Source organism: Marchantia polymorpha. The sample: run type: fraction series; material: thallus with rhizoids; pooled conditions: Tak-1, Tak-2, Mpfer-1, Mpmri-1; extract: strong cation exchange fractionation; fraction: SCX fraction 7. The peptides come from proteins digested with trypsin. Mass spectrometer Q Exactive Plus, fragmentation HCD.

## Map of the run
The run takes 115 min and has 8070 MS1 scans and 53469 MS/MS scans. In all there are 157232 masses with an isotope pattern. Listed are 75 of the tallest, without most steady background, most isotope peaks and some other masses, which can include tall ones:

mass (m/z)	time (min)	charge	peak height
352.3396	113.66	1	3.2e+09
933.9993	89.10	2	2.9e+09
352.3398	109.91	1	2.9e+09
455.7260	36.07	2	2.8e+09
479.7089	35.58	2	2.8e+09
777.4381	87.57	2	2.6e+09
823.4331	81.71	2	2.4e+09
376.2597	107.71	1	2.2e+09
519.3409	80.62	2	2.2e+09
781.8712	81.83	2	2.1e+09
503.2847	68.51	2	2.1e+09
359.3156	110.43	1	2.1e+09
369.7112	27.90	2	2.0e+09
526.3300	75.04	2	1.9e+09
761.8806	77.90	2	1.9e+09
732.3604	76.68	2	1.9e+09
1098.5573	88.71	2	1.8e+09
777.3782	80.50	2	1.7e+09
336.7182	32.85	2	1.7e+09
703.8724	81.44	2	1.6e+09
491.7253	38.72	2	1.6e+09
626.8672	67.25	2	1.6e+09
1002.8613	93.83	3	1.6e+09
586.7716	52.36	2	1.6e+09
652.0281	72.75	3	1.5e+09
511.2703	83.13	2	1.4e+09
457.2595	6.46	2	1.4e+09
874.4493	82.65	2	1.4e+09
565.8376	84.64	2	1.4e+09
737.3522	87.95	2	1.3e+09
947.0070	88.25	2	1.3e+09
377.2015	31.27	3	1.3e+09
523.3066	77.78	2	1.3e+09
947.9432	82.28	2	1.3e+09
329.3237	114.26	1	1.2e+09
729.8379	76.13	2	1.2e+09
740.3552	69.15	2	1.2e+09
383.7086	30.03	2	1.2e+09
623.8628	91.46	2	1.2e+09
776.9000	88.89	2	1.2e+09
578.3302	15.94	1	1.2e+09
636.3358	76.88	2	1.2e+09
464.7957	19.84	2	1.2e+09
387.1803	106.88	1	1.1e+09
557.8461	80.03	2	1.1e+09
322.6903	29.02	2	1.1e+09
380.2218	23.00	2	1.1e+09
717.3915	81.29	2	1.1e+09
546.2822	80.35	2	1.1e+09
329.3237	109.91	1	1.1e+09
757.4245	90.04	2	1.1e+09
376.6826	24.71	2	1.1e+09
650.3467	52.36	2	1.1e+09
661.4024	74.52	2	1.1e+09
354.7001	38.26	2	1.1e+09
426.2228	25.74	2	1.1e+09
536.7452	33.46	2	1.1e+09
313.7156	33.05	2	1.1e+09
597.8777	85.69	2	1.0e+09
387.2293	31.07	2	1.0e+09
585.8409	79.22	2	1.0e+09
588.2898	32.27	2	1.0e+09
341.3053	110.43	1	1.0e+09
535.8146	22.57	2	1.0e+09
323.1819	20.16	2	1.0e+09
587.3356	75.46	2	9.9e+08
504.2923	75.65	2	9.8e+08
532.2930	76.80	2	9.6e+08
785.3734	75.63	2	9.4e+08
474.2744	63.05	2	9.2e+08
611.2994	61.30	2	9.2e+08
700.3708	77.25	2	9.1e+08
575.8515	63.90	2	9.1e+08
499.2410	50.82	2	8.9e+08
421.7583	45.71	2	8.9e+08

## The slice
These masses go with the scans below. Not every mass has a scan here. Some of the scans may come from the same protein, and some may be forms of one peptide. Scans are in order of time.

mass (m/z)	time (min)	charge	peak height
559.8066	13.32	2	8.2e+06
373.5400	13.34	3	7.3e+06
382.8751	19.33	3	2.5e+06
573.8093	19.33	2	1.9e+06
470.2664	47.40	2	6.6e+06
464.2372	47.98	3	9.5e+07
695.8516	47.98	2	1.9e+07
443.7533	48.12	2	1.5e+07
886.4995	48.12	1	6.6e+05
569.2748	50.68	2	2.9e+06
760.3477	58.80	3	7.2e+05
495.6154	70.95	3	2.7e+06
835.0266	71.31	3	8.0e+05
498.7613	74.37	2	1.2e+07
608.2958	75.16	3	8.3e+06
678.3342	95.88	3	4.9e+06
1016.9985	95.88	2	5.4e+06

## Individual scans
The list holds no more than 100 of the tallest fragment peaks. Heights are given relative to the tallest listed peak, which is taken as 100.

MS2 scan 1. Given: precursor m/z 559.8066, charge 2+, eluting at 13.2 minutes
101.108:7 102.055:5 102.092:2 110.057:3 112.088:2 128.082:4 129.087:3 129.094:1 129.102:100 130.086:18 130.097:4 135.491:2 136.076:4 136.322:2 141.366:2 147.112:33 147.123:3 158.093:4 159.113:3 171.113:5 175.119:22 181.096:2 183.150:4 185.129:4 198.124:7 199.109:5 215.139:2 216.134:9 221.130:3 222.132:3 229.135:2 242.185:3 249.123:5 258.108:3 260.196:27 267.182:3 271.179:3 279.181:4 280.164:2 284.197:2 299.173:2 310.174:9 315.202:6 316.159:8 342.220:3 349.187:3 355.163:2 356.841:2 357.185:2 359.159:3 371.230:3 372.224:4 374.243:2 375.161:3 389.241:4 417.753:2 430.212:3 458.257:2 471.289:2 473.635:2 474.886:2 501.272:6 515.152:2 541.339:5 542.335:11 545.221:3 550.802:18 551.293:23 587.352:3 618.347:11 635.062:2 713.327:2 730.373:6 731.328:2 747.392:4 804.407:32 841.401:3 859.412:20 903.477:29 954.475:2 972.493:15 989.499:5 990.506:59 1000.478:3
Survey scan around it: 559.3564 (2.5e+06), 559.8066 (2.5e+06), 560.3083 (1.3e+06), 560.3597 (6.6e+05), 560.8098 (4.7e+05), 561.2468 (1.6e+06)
Marked peaks: 101.108 [a1+], 102.055 [immonium E], 129.102 [y1-H2O+], 130.086 [y1-NH3+], 147.112 [y1+], 198.124 [b2-H2O+], 199.109 [b2-NH3+], 216.134 [b2+], 242.185 [y2-H2O+], 258.108 [QE internal], 260.196 [y2+], 315.202 [b3+], 359.159 [ETQ internal], 371.230 [y3-H2O+], 372.224 [b4+], 389.241 [y3+], 430.212 [b8++], 501.272 [b5+], 550.802 [precursor-H2O++], 551.293 [precursor-NH3++], 618.347 [y5+], 730.373 [b7+], 747.392 [y6+], 804.407 [y7+], 841.401 [b8-H2O+], 859.412 [b8+], 903.477 [y8+], 954.475 [b9-H2O+], 972.493 [b9+], 990.506 [y9+]
Peptide call: KSVGETQELK
Probability: 99%
Alternatives: none found
From: Dynamin-related protein 1E (Mp_4g10080, A0AAF6B8B5)

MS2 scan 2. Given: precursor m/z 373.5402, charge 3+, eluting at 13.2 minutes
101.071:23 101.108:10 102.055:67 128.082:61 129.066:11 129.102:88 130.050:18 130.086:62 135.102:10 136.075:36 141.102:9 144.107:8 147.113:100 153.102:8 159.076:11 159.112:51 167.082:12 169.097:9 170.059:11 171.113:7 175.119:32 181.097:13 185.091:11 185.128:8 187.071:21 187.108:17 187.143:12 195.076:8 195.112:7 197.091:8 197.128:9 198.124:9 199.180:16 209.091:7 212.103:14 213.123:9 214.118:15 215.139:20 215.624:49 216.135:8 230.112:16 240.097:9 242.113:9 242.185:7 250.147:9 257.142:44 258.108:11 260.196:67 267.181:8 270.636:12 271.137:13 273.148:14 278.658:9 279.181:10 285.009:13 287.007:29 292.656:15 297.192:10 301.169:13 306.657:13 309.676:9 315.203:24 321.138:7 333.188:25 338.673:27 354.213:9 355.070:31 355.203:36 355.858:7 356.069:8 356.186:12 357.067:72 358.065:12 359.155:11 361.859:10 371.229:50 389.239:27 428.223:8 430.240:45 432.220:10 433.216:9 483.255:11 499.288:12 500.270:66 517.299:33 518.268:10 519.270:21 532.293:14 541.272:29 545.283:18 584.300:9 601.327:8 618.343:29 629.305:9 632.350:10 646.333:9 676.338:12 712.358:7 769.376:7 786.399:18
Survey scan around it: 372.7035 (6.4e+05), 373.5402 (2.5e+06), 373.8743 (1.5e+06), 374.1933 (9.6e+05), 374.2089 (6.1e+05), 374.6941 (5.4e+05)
Same neutral mass as scan 1, at another charge and at about the same time. Recurring here: that scan's b2+, b3+, y1+, y2+, y3+ and y5+.
Marked peaks: 101.071 [immonium Q], 101.108 [a1+], 102.055 [immonium E], 129.102 [y1-H2O+], 130.086 [y1-NH3+], 147.113 [y1+], 198.124 [b2-H2O+], 216.135 [b2+], 242.185 [y2-H2O+], 250.147 [y4-H2O++], 260.196 [y2+], 292.656 [b6-H2O++], 297.192 [b3-H2O+], 309.676 [y5++], 315.203 [b3+], 354.213 [b4-H2O+], 359.155 [ETQ internal], 371.229 [y3-H2O+], 389.239 [y3+], 483.255 [b5-H2O+], 499.288 [y4-H2O+], 500.270 [y4-NH3+], 517.299 [y4+], 584.300 [b6-H2O+], 618.343 [y5+], 712.358 [b7-H2O+], 786.399 [y7-H2O+]
Peptide call: KSVGETQELK
Probability: 99%
Alternatives: none found
From: Dynamin-related protein 1E (Mp_4g10080, A0AAF6B8B5)

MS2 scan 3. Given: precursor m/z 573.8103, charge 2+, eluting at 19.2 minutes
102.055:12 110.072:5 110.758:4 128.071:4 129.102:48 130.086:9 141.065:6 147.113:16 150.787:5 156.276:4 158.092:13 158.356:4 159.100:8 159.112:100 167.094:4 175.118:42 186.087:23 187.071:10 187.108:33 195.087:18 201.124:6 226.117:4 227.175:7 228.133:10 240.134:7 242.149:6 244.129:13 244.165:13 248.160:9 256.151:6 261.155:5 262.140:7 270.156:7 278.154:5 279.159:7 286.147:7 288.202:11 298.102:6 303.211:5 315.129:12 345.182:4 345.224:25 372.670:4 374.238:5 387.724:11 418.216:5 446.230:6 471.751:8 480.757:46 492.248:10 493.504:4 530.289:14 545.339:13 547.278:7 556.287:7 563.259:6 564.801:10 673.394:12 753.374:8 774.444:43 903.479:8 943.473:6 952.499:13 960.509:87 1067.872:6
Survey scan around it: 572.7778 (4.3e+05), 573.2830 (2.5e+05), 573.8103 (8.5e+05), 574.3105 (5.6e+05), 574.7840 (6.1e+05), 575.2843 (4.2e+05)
Marked peaks: 102.055 [immonium E], 158.092 [y1-NH3+], 159.112 [a2+], 175.118 [y1+], 187.071 [GE internal], 187.108 [b2+], 226.117 [b3-H2O+], 244.129 [b3+], 303.211 [y2+], 387.724 [y6++], 471.751 [y8-H2O++], 480.757 [y8++], 530.289 [y9++], 545.339 [y4+], 564.801 [precursor-H2O++], 673.394 [y5+], 774.444 [y6+], 903.479 [y7+], 943.473 [y8-NH3+], 960.509 [y8+]
Peptide call: SVGETQELKR
Probability: 99%
Alternatives: none found
From: Dynamin-related protein 1E (Mp_4g10080, A0AAF6B8B5)

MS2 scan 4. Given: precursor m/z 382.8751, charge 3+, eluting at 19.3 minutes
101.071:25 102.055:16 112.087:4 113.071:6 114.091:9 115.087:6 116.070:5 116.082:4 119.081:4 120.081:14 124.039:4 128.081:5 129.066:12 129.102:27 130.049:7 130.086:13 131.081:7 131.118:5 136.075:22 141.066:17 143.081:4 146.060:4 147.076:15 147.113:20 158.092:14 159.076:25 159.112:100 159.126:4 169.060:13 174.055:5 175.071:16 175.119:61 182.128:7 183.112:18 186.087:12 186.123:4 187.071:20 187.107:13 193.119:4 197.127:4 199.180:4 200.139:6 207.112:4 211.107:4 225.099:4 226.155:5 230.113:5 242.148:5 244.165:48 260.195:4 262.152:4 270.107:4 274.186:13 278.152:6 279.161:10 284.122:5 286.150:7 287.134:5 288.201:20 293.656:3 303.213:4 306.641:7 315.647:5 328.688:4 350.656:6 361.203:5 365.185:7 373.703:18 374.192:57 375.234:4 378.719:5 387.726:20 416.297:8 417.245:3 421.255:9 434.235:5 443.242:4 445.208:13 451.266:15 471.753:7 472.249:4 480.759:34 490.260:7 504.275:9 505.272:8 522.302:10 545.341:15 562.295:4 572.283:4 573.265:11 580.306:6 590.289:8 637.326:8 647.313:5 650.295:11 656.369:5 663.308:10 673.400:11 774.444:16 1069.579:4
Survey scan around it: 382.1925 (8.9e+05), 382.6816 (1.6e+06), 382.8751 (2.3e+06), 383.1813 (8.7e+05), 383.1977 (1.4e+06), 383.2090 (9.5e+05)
Same neutral mass as scan 3, in a different charge state and at about the same time. Shared peaks include that scan's b2+, y1+, y2+, y4+, y5+, y6+, y6++ and y8++.
Marked peaks: 101.071 [immonium Q], 102.055 [immonium E], 112.087 [immonium R-NH3], 158.092 [y1-NH3+], 159.112 [a2+], 175.119 [y1+], 187.107 [b2+], 200.139 [y3-NH3++], 303.213 [y2+], 328.688 [y5-NH3++], 378.719 [y6-H2O++], 387.726 [y6++], 416.297 [y3+], 443.242 [y7-H2O++], 471.753 [y8-H2O++], 472.249 [y8-NH3++], 480.759 [y8++], 545.341 [y4+], 656.369 [y5-NH3+], 673.400 [y5+], 774.444 [y6+]
Peptide call: SVGETQELKR
Probability: 99%
Alternatives: none found
From: Dynamin-related protein 1E (Mp_4g10080, A0AAF6B8B5)

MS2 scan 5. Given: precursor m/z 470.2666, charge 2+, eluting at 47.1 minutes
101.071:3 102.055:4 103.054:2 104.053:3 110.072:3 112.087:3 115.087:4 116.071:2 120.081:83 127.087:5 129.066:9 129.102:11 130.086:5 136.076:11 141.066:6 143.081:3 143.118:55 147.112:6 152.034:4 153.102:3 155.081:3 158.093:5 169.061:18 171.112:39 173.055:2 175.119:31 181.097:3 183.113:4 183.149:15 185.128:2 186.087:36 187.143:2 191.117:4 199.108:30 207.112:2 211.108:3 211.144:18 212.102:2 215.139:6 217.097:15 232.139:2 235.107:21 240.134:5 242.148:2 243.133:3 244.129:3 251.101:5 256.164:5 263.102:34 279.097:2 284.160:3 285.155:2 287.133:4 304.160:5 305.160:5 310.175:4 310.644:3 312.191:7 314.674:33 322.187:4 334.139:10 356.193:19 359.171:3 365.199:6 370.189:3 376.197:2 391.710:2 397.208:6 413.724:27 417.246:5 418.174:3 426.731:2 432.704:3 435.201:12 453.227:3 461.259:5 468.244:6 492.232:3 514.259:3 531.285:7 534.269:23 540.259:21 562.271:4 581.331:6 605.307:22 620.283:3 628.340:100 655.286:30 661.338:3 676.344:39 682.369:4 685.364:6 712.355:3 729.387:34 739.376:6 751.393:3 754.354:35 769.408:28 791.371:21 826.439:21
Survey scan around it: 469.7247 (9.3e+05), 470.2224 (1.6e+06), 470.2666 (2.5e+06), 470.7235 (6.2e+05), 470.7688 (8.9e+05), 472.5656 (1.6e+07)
Marked peaks: 102.055 [immonium E], 112.087 [immonium R-NH3], 158.093 [y1-NH3+], 175.119 [y1+], 183.149 [a2+], 211.144 [b2+], 287.133 [y2-NH3+], 304.160 [y2+], 312.191 [b3+], 314.674 [y5++], 356.193 [y6-H2O++], 365.199 [y6++], 413.724 [y7++], 417.246 [y3+], 461.259 [precursor-H2O++], 514.259 [y4-NH3+], 531.285 [y4+], 628.340 [y5+], 712.355 [y6-NH3+], 729.387 [y6+], 826.439 [y7+]
Peptide call: LPTPNIER
Probability: 99%
Alternatives: none found
From: Uncharacterized protein (AXG93_673s1060, A0A176WIR6)
Likely co-fragmented peptide: GQVDSMFR, charge 2, m/z 470.22; its peaks: 186.087 [b2+], 285.155 [b3+], 322.187 [y2+], 453.227 [y3+], 540.259 [y4+], 655.286 [y5+], 754.354 [y6+]

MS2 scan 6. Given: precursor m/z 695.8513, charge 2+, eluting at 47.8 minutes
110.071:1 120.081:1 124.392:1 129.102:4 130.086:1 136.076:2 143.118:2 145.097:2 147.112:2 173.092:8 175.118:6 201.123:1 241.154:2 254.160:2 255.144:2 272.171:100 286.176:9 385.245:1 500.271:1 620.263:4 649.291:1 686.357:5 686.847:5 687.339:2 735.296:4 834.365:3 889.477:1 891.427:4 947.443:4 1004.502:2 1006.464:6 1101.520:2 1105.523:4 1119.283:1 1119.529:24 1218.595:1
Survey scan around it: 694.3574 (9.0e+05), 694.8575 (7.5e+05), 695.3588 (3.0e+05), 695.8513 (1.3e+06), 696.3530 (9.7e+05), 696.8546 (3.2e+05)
Marked peaks: 120.081 [immonium F], 145.097 [a2+], 173.092 [b2+], 175.118 [y1+], 254.160 [y2-H2O+], 255.144 [y2-NH3+], 272.171 [y2+], 286.176 [b3+], 385.245 [b4+], 500.271 [b5+], 649.291 [y5+], 686.847 [precursor-H2O++], 687.339 [precursor-NH3++], 889.477 [b9+], 891.427 [y8+], 1004.502 [b10+], 1006.464 [y9+], 1101.520 [b11-H2O+], 1105.523 [y10+], 1119.529 [b11+]
Peptide call: TALVDGGKFDDPR
Probability: 99%
Alternatives: none found
From: LHC-related protein (Mp_1g17030, A0AAF6AR29)

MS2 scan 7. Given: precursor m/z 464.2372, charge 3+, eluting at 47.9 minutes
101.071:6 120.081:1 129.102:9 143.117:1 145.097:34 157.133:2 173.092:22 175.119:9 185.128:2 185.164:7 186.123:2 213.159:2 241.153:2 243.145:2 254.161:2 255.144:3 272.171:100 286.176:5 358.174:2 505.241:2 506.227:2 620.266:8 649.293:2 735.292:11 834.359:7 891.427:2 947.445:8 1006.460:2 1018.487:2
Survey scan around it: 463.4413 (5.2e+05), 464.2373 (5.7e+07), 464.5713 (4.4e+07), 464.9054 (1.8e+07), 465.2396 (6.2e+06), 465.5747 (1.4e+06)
Same neutral mass as scan 6, in a different charge state and at about the same time. The peaks in common include that scan's b2+, b3+, y1+, y2+, y5+, y8+ and y9+.
Marked peaks: 120.081 [immonium F], 145.097 [a2+], 157.133 [AL-CO internal], 173.092 [b2+], 175.119 [y1+], 185.128 [AL internal], 185.164 [LV-CO internal], 186.123 [GK internal], 213.159 [LV internal], 243.145 [GGK internal], 254.161 [y2-H2O+], 255.144 [y2-NH3+], 272.171 [y2+], 286.176 [b3+], 358.174 [DGGK internal], 506.227 [KFDD internal], 649.293 [y5+], 891.427 [y8+], 1006.460 [y9+]
Peptide call: TALVDGGKFDDPR
Probability: 99%
Alternatives: none found
From: LHC-related protein (Mp_1g17030, A0AAF6AR29)

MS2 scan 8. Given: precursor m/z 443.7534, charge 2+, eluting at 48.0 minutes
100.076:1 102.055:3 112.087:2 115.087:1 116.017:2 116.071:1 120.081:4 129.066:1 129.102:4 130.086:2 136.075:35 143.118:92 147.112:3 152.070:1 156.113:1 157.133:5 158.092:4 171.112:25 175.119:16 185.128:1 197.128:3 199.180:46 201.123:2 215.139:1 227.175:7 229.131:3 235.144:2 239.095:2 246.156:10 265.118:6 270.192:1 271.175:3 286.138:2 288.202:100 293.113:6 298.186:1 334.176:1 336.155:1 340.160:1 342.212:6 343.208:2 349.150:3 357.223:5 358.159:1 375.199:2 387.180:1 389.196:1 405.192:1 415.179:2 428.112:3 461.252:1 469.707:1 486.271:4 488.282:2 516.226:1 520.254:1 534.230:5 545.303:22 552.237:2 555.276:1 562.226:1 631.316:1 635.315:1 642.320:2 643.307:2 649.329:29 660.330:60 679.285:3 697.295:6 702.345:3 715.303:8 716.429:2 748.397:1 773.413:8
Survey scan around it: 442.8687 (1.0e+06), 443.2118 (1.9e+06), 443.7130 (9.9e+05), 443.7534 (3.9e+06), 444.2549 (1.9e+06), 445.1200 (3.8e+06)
Marked peaks: 102.055 [immonium E], 112.087 [immonium R-NH3], 158.092 [y1-NH3+], 175.119 [y1+], 199.180 [a2+], 227.175 [b2+], 229.131 [y2-NH3+], 246.156 [y2+], 286.138 [IDG internal], 375.199 [y3+], 415.179 [DGLE internal], 488.282 [y4+], 545.303 [y5+], 642.320 [y6-H2O+], 643.307 [y6-NH3+], 660.330 [y6+], 773.413 [y7+]
Peptide call: LIDGLEAR
Probability: 99%
Alternatives: none found
From: Uncharacterized protein (AXG93_673s1060, A0A176WIR6)

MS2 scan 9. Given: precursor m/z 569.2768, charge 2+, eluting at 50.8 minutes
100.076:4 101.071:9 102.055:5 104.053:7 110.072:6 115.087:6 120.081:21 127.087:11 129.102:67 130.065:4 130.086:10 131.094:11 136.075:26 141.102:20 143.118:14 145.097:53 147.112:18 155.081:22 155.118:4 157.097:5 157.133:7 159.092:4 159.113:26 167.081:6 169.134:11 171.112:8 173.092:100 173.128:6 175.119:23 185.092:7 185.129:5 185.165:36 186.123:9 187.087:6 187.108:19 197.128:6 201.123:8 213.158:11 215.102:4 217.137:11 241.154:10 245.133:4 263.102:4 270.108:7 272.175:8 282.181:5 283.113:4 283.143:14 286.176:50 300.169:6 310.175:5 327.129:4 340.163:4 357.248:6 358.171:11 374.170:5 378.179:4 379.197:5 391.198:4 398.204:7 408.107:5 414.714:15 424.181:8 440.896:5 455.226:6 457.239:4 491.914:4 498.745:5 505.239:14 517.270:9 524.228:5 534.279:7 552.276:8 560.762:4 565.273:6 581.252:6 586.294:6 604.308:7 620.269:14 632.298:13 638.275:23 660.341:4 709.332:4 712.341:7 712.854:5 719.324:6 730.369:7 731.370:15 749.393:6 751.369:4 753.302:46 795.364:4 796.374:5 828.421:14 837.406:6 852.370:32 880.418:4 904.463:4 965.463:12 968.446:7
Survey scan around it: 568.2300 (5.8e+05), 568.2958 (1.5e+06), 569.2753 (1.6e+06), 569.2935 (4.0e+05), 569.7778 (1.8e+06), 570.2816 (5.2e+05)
Against scan 6, the neutral mass is about 253.15 Da lighter. Shared peaks include scan 6's b2+ and b3+. Shifted by that mass: scan 6's y8+ to 638.275 (y6+ here), y9+ to 753.302 (y7+ here), y10+ to 852.370 (y8+ here).
Marked peaks: 120.081 [immonium F], 145.097 [a2+], 155.081 [b2-H2O+], 173.092 [b2+], 286.176 [b3+], 358.171 [DGGK internal], 391.198 [KFD internal], 524.228 [y4+], 560.762 [precursor-NH3++], 581.252 [y5+], 620.269 [y6-H2O+], 638.275 [y6+], 753.302 [y7+], 852.370 [y8+], 965.463 [y9+]
Peptide call: TALVDGGKFDD
Probability: 99%
Alternatives: none found
From: LHC-related protein (Mp_1g17030, A0AAF6AR29)

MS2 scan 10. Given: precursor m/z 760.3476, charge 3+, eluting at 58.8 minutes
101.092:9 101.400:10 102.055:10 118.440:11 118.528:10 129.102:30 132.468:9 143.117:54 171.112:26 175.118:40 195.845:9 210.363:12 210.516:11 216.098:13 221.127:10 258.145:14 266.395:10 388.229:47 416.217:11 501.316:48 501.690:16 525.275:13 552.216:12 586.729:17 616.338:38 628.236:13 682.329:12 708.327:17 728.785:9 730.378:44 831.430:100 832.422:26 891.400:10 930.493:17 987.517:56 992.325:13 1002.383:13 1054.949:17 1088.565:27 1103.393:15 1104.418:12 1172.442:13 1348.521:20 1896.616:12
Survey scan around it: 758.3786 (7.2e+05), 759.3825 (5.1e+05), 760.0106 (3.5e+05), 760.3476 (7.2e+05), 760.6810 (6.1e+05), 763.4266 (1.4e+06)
Marked peaks: -
Peptide call: no confident match

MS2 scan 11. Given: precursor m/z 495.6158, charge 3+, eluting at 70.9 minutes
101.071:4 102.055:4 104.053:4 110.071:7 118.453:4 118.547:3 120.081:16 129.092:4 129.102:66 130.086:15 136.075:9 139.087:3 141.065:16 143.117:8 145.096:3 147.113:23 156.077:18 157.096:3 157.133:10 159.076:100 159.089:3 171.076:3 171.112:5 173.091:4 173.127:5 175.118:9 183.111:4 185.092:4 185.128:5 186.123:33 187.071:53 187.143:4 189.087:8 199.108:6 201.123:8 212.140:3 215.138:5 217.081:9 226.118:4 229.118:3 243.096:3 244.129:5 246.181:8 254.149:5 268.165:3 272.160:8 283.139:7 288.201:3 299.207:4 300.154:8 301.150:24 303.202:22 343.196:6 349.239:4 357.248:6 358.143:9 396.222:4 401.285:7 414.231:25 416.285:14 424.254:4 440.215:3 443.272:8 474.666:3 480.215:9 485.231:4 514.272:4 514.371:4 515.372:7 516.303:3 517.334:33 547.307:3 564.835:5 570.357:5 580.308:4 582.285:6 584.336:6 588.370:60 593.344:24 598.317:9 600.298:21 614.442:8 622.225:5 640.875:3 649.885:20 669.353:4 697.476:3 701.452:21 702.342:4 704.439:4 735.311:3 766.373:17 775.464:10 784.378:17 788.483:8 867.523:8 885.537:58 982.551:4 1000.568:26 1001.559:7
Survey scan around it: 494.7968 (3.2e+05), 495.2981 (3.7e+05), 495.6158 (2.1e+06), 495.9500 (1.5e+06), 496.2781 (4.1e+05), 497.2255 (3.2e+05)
Marked peaks: 129.102 [y1-H2O+], 130.086 [y1-NH3+], 143.117 [LG-CO internal], 145.096 [AT-CO internal], 147.113 [y1+], 157.096 [GV internal], 157.133 [AL-CO internal], 159.076 [a2+], 171.112 [LG internal], 173.091 [AT internal], 173.127 [SL-CO internal], 183.111 [SL-H2O internal], 185.092 [PS internal], 185.128 [AL internal], 186.123 [GK internal], 187.071 [b2+], 187.143 [TL-CO internal], 201.123 [SL internal], 215.138 [TL internal], 244.129 [KD internal], 246.181 [y2+], 272.160 [a3+], 299.207 [LGK internal], 300.154 [b3+], 301.150 [GKD internal], 303.202 [y3+], 343.196 [ATLG internal], 414.231 [LGKD internal], 416.285 [y4+], 443.272 [y9++], 517.334 [y5+], 564.835 [y11++], 570.357 [y6-H2O+], 582.285 [b6-H2O+], 584.336 [y12-H2O++], 588.370 [y6+], 593.344 [y12++], 600.298 [b6+], 640.875 [y13-H2O++], 649.885 [y13++], 701.452 [y7+], 766.373 [b8-H2O+], 784.378 [b8+], 788.483 [y8+], 867.523 [y9-H2O+], 885.537 [y9+], 982.551 [y10-H2O+], 1000.568 [y10+]
Peptide call: DALGKDPSLATLGVK
Probability: 99%
Alternatives: none found
From: LHC-related protein (Mp_1g17030, A0AAF6AR29)

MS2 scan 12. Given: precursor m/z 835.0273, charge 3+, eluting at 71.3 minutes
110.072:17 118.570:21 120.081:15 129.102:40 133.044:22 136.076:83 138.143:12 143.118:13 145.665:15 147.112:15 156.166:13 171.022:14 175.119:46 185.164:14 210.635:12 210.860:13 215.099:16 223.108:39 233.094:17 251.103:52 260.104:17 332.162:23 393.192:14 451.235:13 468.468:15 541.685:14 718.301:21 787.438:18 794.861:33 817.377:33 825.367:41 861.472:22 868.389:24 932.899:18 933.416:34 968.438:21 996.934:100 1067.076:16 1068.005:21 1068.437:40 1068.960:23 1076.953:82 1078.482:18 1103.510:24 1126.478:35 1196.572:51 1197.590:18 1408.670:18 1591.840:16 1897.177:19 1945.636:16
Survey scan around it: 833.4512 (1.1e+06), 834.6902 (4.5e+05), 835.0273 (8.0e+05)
Marked peaks: 110.072 [immonium H], 133.044 [immonium C(cam)], 136.076 [immonium Y], 175.119 [y1+], 223.108 [a2+], 233.094 [b2-H2O+], 251.103 [b2+], 332.162 [b3-H2O+], 393.192 [y3+], 718.301 [y19+++], 861.472 [y7+], 868.389 [y15++], 932.899 [y16++], 968.438 [y17++], 996.934 [y18++], 1068.437 [y19-NH3++], 1076.953 [y19++], 1126.478 [y20++], 1196.572 [y10+]
Peptide call: YSVC(+57.02)GAEC(+57.02)GGQHGYDNQLLSMR with an M+1 precursor
Probability: 90%
Alternatives: none found
From: Uncharacterized protein (AXG93_673s1060, A0A176WIR6)

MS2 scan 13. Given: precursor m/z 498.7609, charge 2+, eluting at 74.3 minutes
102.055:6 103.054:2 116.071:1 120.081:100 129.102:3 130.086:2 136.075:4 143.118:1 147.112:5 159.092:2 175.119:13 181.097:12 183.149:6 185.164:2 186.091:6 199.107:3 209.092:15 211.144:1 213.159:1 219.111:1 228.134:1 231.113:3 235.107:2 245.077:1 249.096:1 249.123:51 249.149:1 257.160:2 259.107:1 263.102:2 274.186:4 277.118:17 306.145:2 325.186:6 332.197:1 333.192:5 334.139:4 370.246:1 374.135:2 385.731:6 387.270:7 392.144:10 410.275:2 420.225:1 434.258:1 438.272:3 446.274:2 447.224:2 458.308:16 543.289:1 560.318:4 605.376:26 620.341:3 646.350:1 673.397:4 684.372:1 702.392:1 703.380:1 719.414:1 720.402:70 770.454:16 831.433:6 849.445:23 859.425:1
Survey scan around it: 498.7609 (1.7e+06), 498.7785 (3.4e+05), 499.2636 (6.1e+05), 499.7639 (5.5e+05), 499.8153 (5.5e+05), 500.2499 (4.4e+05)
Marked peaks: 102.055 [immonium E], 120.081 [immonium F], 175.119 [y1+], 185.164 [LV-CO internal], 213.159 [LV internal], 219.111 [FA internal], 235.107 [DF-CO internal], 245.077 [ED internal], 249.123 [a2+], 257.160 [y2-NH3+], 259.107 [b2-H2O+], 263.102 [DF internal], 274.186 [y2+], 277.118 [b2+], 332.197 [FAL internal], 334.139 [DFA internal], 370.246 [y3-NH3+], 374.135 [b3-H2O+], 387.270 [y3+], 392.144 [b3+], 447.224 [DFAL internal], 458.308 [y4+], 605.376 [y5+], 702.392 [y6-H2O+], 703.380 [y6-NH3+], 720.402 [y6+], 831.433 [y7-H2O+], 849.445 [y7+]
Peptide call: FEDFALVR
Probability: 99%
Alternatives: none found
From: Dynamin-related protein 1E (Mp_4g10080, A0AAF6B8B5)

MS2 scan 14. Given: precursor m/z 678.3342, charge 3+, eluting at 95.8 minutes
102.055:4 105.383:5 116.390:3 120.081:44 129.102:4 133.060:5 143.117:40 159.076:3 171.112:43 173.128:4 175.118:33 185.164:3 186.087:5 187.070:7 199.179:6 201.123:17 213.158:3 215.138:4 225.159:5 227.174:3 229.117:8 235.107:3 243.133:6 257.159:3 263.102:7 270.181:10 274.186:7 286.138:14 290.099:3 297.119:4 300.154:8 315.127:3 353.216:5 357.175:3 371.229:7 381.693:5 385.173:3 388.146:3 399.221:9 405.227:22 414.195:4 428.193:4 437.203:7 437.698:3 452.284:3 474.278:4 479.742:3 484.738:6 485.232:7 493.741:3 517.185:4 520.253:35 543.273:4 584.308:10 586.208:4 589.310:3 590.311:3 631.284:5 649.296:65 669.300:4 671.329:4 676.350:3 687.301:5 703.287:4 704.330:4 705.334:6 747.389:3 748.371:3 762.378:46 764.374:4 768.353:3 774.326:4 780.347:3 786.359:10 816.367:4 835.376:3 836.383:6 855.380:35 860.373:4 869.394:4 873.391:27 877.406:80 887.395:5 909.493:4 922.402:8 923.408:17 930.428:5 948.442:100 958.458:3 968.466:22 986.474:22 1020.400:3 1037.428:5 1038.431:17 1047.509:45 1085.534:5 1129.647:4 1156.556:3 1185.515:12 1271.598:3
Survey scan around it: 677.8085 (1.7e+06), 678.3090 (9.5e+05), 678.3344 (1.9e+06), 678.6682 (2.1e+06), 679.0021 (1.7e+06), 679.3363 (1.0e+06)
Marked peaks: 102.055 [immonium E], 143.117 [a2+], 159.076 [EG-CO internal], 171.112 [b2+], 173.128 [SI-CO internal], 175.118 [y1+], 185.164 [IV-CO internal], 186.087 [GQ internal], 187.070 [EG internal], 201.123 [SI internal], 213.158 [IV internal], 215.138 [IE-CO internal], 229.117 [VE internal], 243.133 [IE internal], 257.159 [y2-NH3+], 270.181 [b3+], 274.186 [y2+], 286.138 [VEG internal], 290.099 [SDS internal], 297.119 [EGQ-H2O internal], 300.154 [AVE internal], 315.127 [EGQ internal], 357.175 [AVEG internal], 371.229 [a4+], 381.693 [y6++], 388.146 [GQSD internal], 399.221 [b4+], 405.227 [y3+], 414.195 [VEGQ internal], 520.253 [y4+], 631.284 [y5-H2O+], 649.296 [y5+], 671.329 [b7+], 762.378 [y6+], 768.353 [b8-H2O+], 786.359 [b8+], 855.380 [b9-H2O+], 860.373 [y7-NH3+], 873.391 [b9+], 877.406 [y7+], 930.428 [y8-H2O+], 948.442 [y8+], 958.458 [y18-H2O++], 968.466 [b10-H2O+], 986.474 [b10+], 1047.509 [y9+], 1085.534 [b11+], 1271.598 [b13+]
Peptide call: VAVEGQSDSIVADIEDMVR
Probability: 99%
Alternatives: none found
From: Dynamin-related protein 1E (Mp_4g10080, A0AAF6B8B5)
Likely co-fragmented peptide: GLFDSMDDWLR, charge 2, m/z 677.81; its peaks: 474.278 [y3+], 589.310 [y4+], 704.330 [y5+], 835.376 [y6+], 922.402 [y7+], 1037.428 [y8+]

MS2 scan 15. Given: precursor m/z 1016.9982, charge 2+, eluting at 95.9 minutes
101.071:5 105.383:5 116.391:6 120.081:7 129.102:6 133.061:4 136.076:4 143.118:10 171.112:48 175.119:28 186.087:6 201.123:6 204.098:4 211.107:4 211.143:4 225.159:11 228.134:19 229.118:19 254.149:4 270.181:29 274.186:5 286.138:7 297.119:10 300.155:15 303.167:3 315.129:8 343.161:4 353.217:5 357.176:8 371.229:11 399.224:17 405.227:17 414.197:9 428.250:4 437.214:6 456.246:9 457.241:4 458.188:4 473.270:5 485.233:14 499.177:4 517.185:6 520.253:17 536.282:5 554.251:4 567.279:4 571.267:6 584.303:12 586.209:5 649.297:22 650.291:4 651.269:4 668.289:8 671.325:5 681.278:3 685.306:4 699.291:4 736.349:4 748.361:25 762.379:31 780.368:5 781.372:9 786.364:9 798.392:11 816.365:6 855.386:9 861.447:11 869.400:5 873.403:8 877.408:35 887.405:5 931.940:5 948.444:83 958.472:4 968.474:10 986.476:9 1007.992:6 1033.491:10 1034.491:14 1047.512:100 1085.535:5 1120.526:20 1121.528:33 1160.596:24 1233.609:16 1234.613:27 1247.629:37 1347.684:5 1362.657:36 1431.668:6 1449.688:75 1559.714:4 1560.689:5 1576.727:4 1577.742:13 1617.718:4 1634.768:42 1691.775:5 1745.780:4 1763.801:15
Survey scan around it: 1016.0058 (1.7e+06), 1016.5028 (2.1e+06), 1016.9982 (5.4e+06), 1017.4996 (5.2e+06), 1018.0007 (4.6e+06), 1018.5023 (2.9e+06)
The same neutral mass as scan 14, at another charge and at about the same time. Shared peaks include that scan's y2+, y3+, y4+, y5+, y6+, y7+, y8+ and y9+.
Marked peaks: 101.071 [immonium Q], 143.118 [a2+], 171.112 [b2+], 175.119 [y1+], 186.087 [GQ internal], 201.123 [SI internal], 211.107 [VE-H2O internal], 229.118 [VE internal], 270.181 [b3+], 274.186 [y2+], 286.138 [VEG internal], 297.119 [EGQ-H2O internal], 300.155 [AVE internal], 315.129 [EGQ internal], 357.176 [AVEG internal], 371.229 [a4+], 399.224 [b4+], 405.227 [y3+], 414.197 [VEGQ internal], 428.250 [a5+], 456.246 [b5+], 520.253 [y4+], 567.279 [b6-NH3+], 584.303 [b6+], 649.297 [y5+], 762.379 [y6+], 780.368 [y14-H2O++], 786.364 [b8+], 855.386 [b9-H2O+], 877.408 [y7+], 931.940 [y17++], 948.444 [y8+], 968.474 [b10-H2O+], 986.476 [b10+], 1007.992 [precursor-H2O++], 1047.512 [y9+], 1160.596 [y10+], 1247.629 [y11+], 1362.657 [y12+], 1431.668 [y13-H2O+], 1449.688 [y13+], 1577.742 [y14+], 1634.768 [y15+], 1763.801 [y16+]
Peptide call: VAVEGQSDSIVADIEDMVR
Probability: 99%
Alternatives: none found
From: Dynamin-related protein 1E (Mp_4g10080, A0AAF6B8B5)

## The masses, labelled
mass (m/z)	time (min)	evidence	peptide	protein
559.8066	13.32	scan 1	KSVGETQELK	Dynamin-related protein 1E (A0AAF6B8B5)
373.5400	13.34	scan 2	KSVGETQELK	Dynamin-related protein 1E (A0AAF6B8B5)
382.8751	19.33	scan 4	SVGETQELKR	Dynamin-related protein 1E (A0AAF6B8B5)
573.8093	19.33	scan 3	SVGETQELKR	Dynamin-related protein 1E (A0AAF6B8B5)
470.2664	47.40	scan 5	LPTPNIER	Uncharacterized protein (A0A176WIR6)
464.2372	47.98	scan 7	TALVDGGKFDDPR	LHC-related protein (A0AAF6AR29)
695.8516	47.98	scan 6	TALVDGGKFDDPR	LHC-related protein (A0AAF6AR29)
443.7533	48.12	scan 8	LIDGLEAR	Uncharacterized protein (A0A176WIR6)
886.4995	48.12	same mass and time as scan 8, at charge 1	LIDGLEAR	Uncharacterized protein (A0A176WIR6)
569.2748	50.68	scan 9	TALVDGGKFDD	LHC-related protein (A0AAF6AR29)
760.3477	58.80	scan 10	unknown	-
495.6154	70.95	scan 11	DALGKDPSLATLGVK	LHC-related protein (A0AAF6AR29)
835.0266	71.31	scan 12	YSVC(+57.02)GAEC(+57.02)GGQHGYDNQLLSMR with an M+1 precursor	Uncharacterized protein (A0A176WIR6)
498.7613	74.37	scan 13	FEDFALVR	Dynamin-related protein 1E (A0AAF6B8B5)
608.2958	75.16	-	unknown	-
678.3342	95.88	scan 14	VAVEGQSDSIVADIEDMVR	Dynamin-related protein 1E (A0AAF6B8B5)
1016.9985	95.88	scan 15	VAVEGQSDSIVADIEDMVR	Dynamin-related protein 1E (A0AAF6B8B5)

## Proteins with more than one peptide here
- Scans 1, 2, 3, 4, 13, 14 and 15: 4 peptides of Dynamin-related protein 1E (Mp_4g10080, A0AAF6B8B5). These scans cover residues 97-104, 148-166 and 438-448 of its 646 residues.
- Scans 5, 8 and 12: 3 peptides of Uncharacterized protein (AXG93_673s1060, A0A176WIR6). These scans cover residues 132-139, 307-314 and 432-453 of its 550 residues.
- Scans 6, 7, 9 and 11: 3 peptides of LHC-related protein (Mp_1g17030, A0AAF6AR29). These scans cover residues 126-153 of its 308 residues.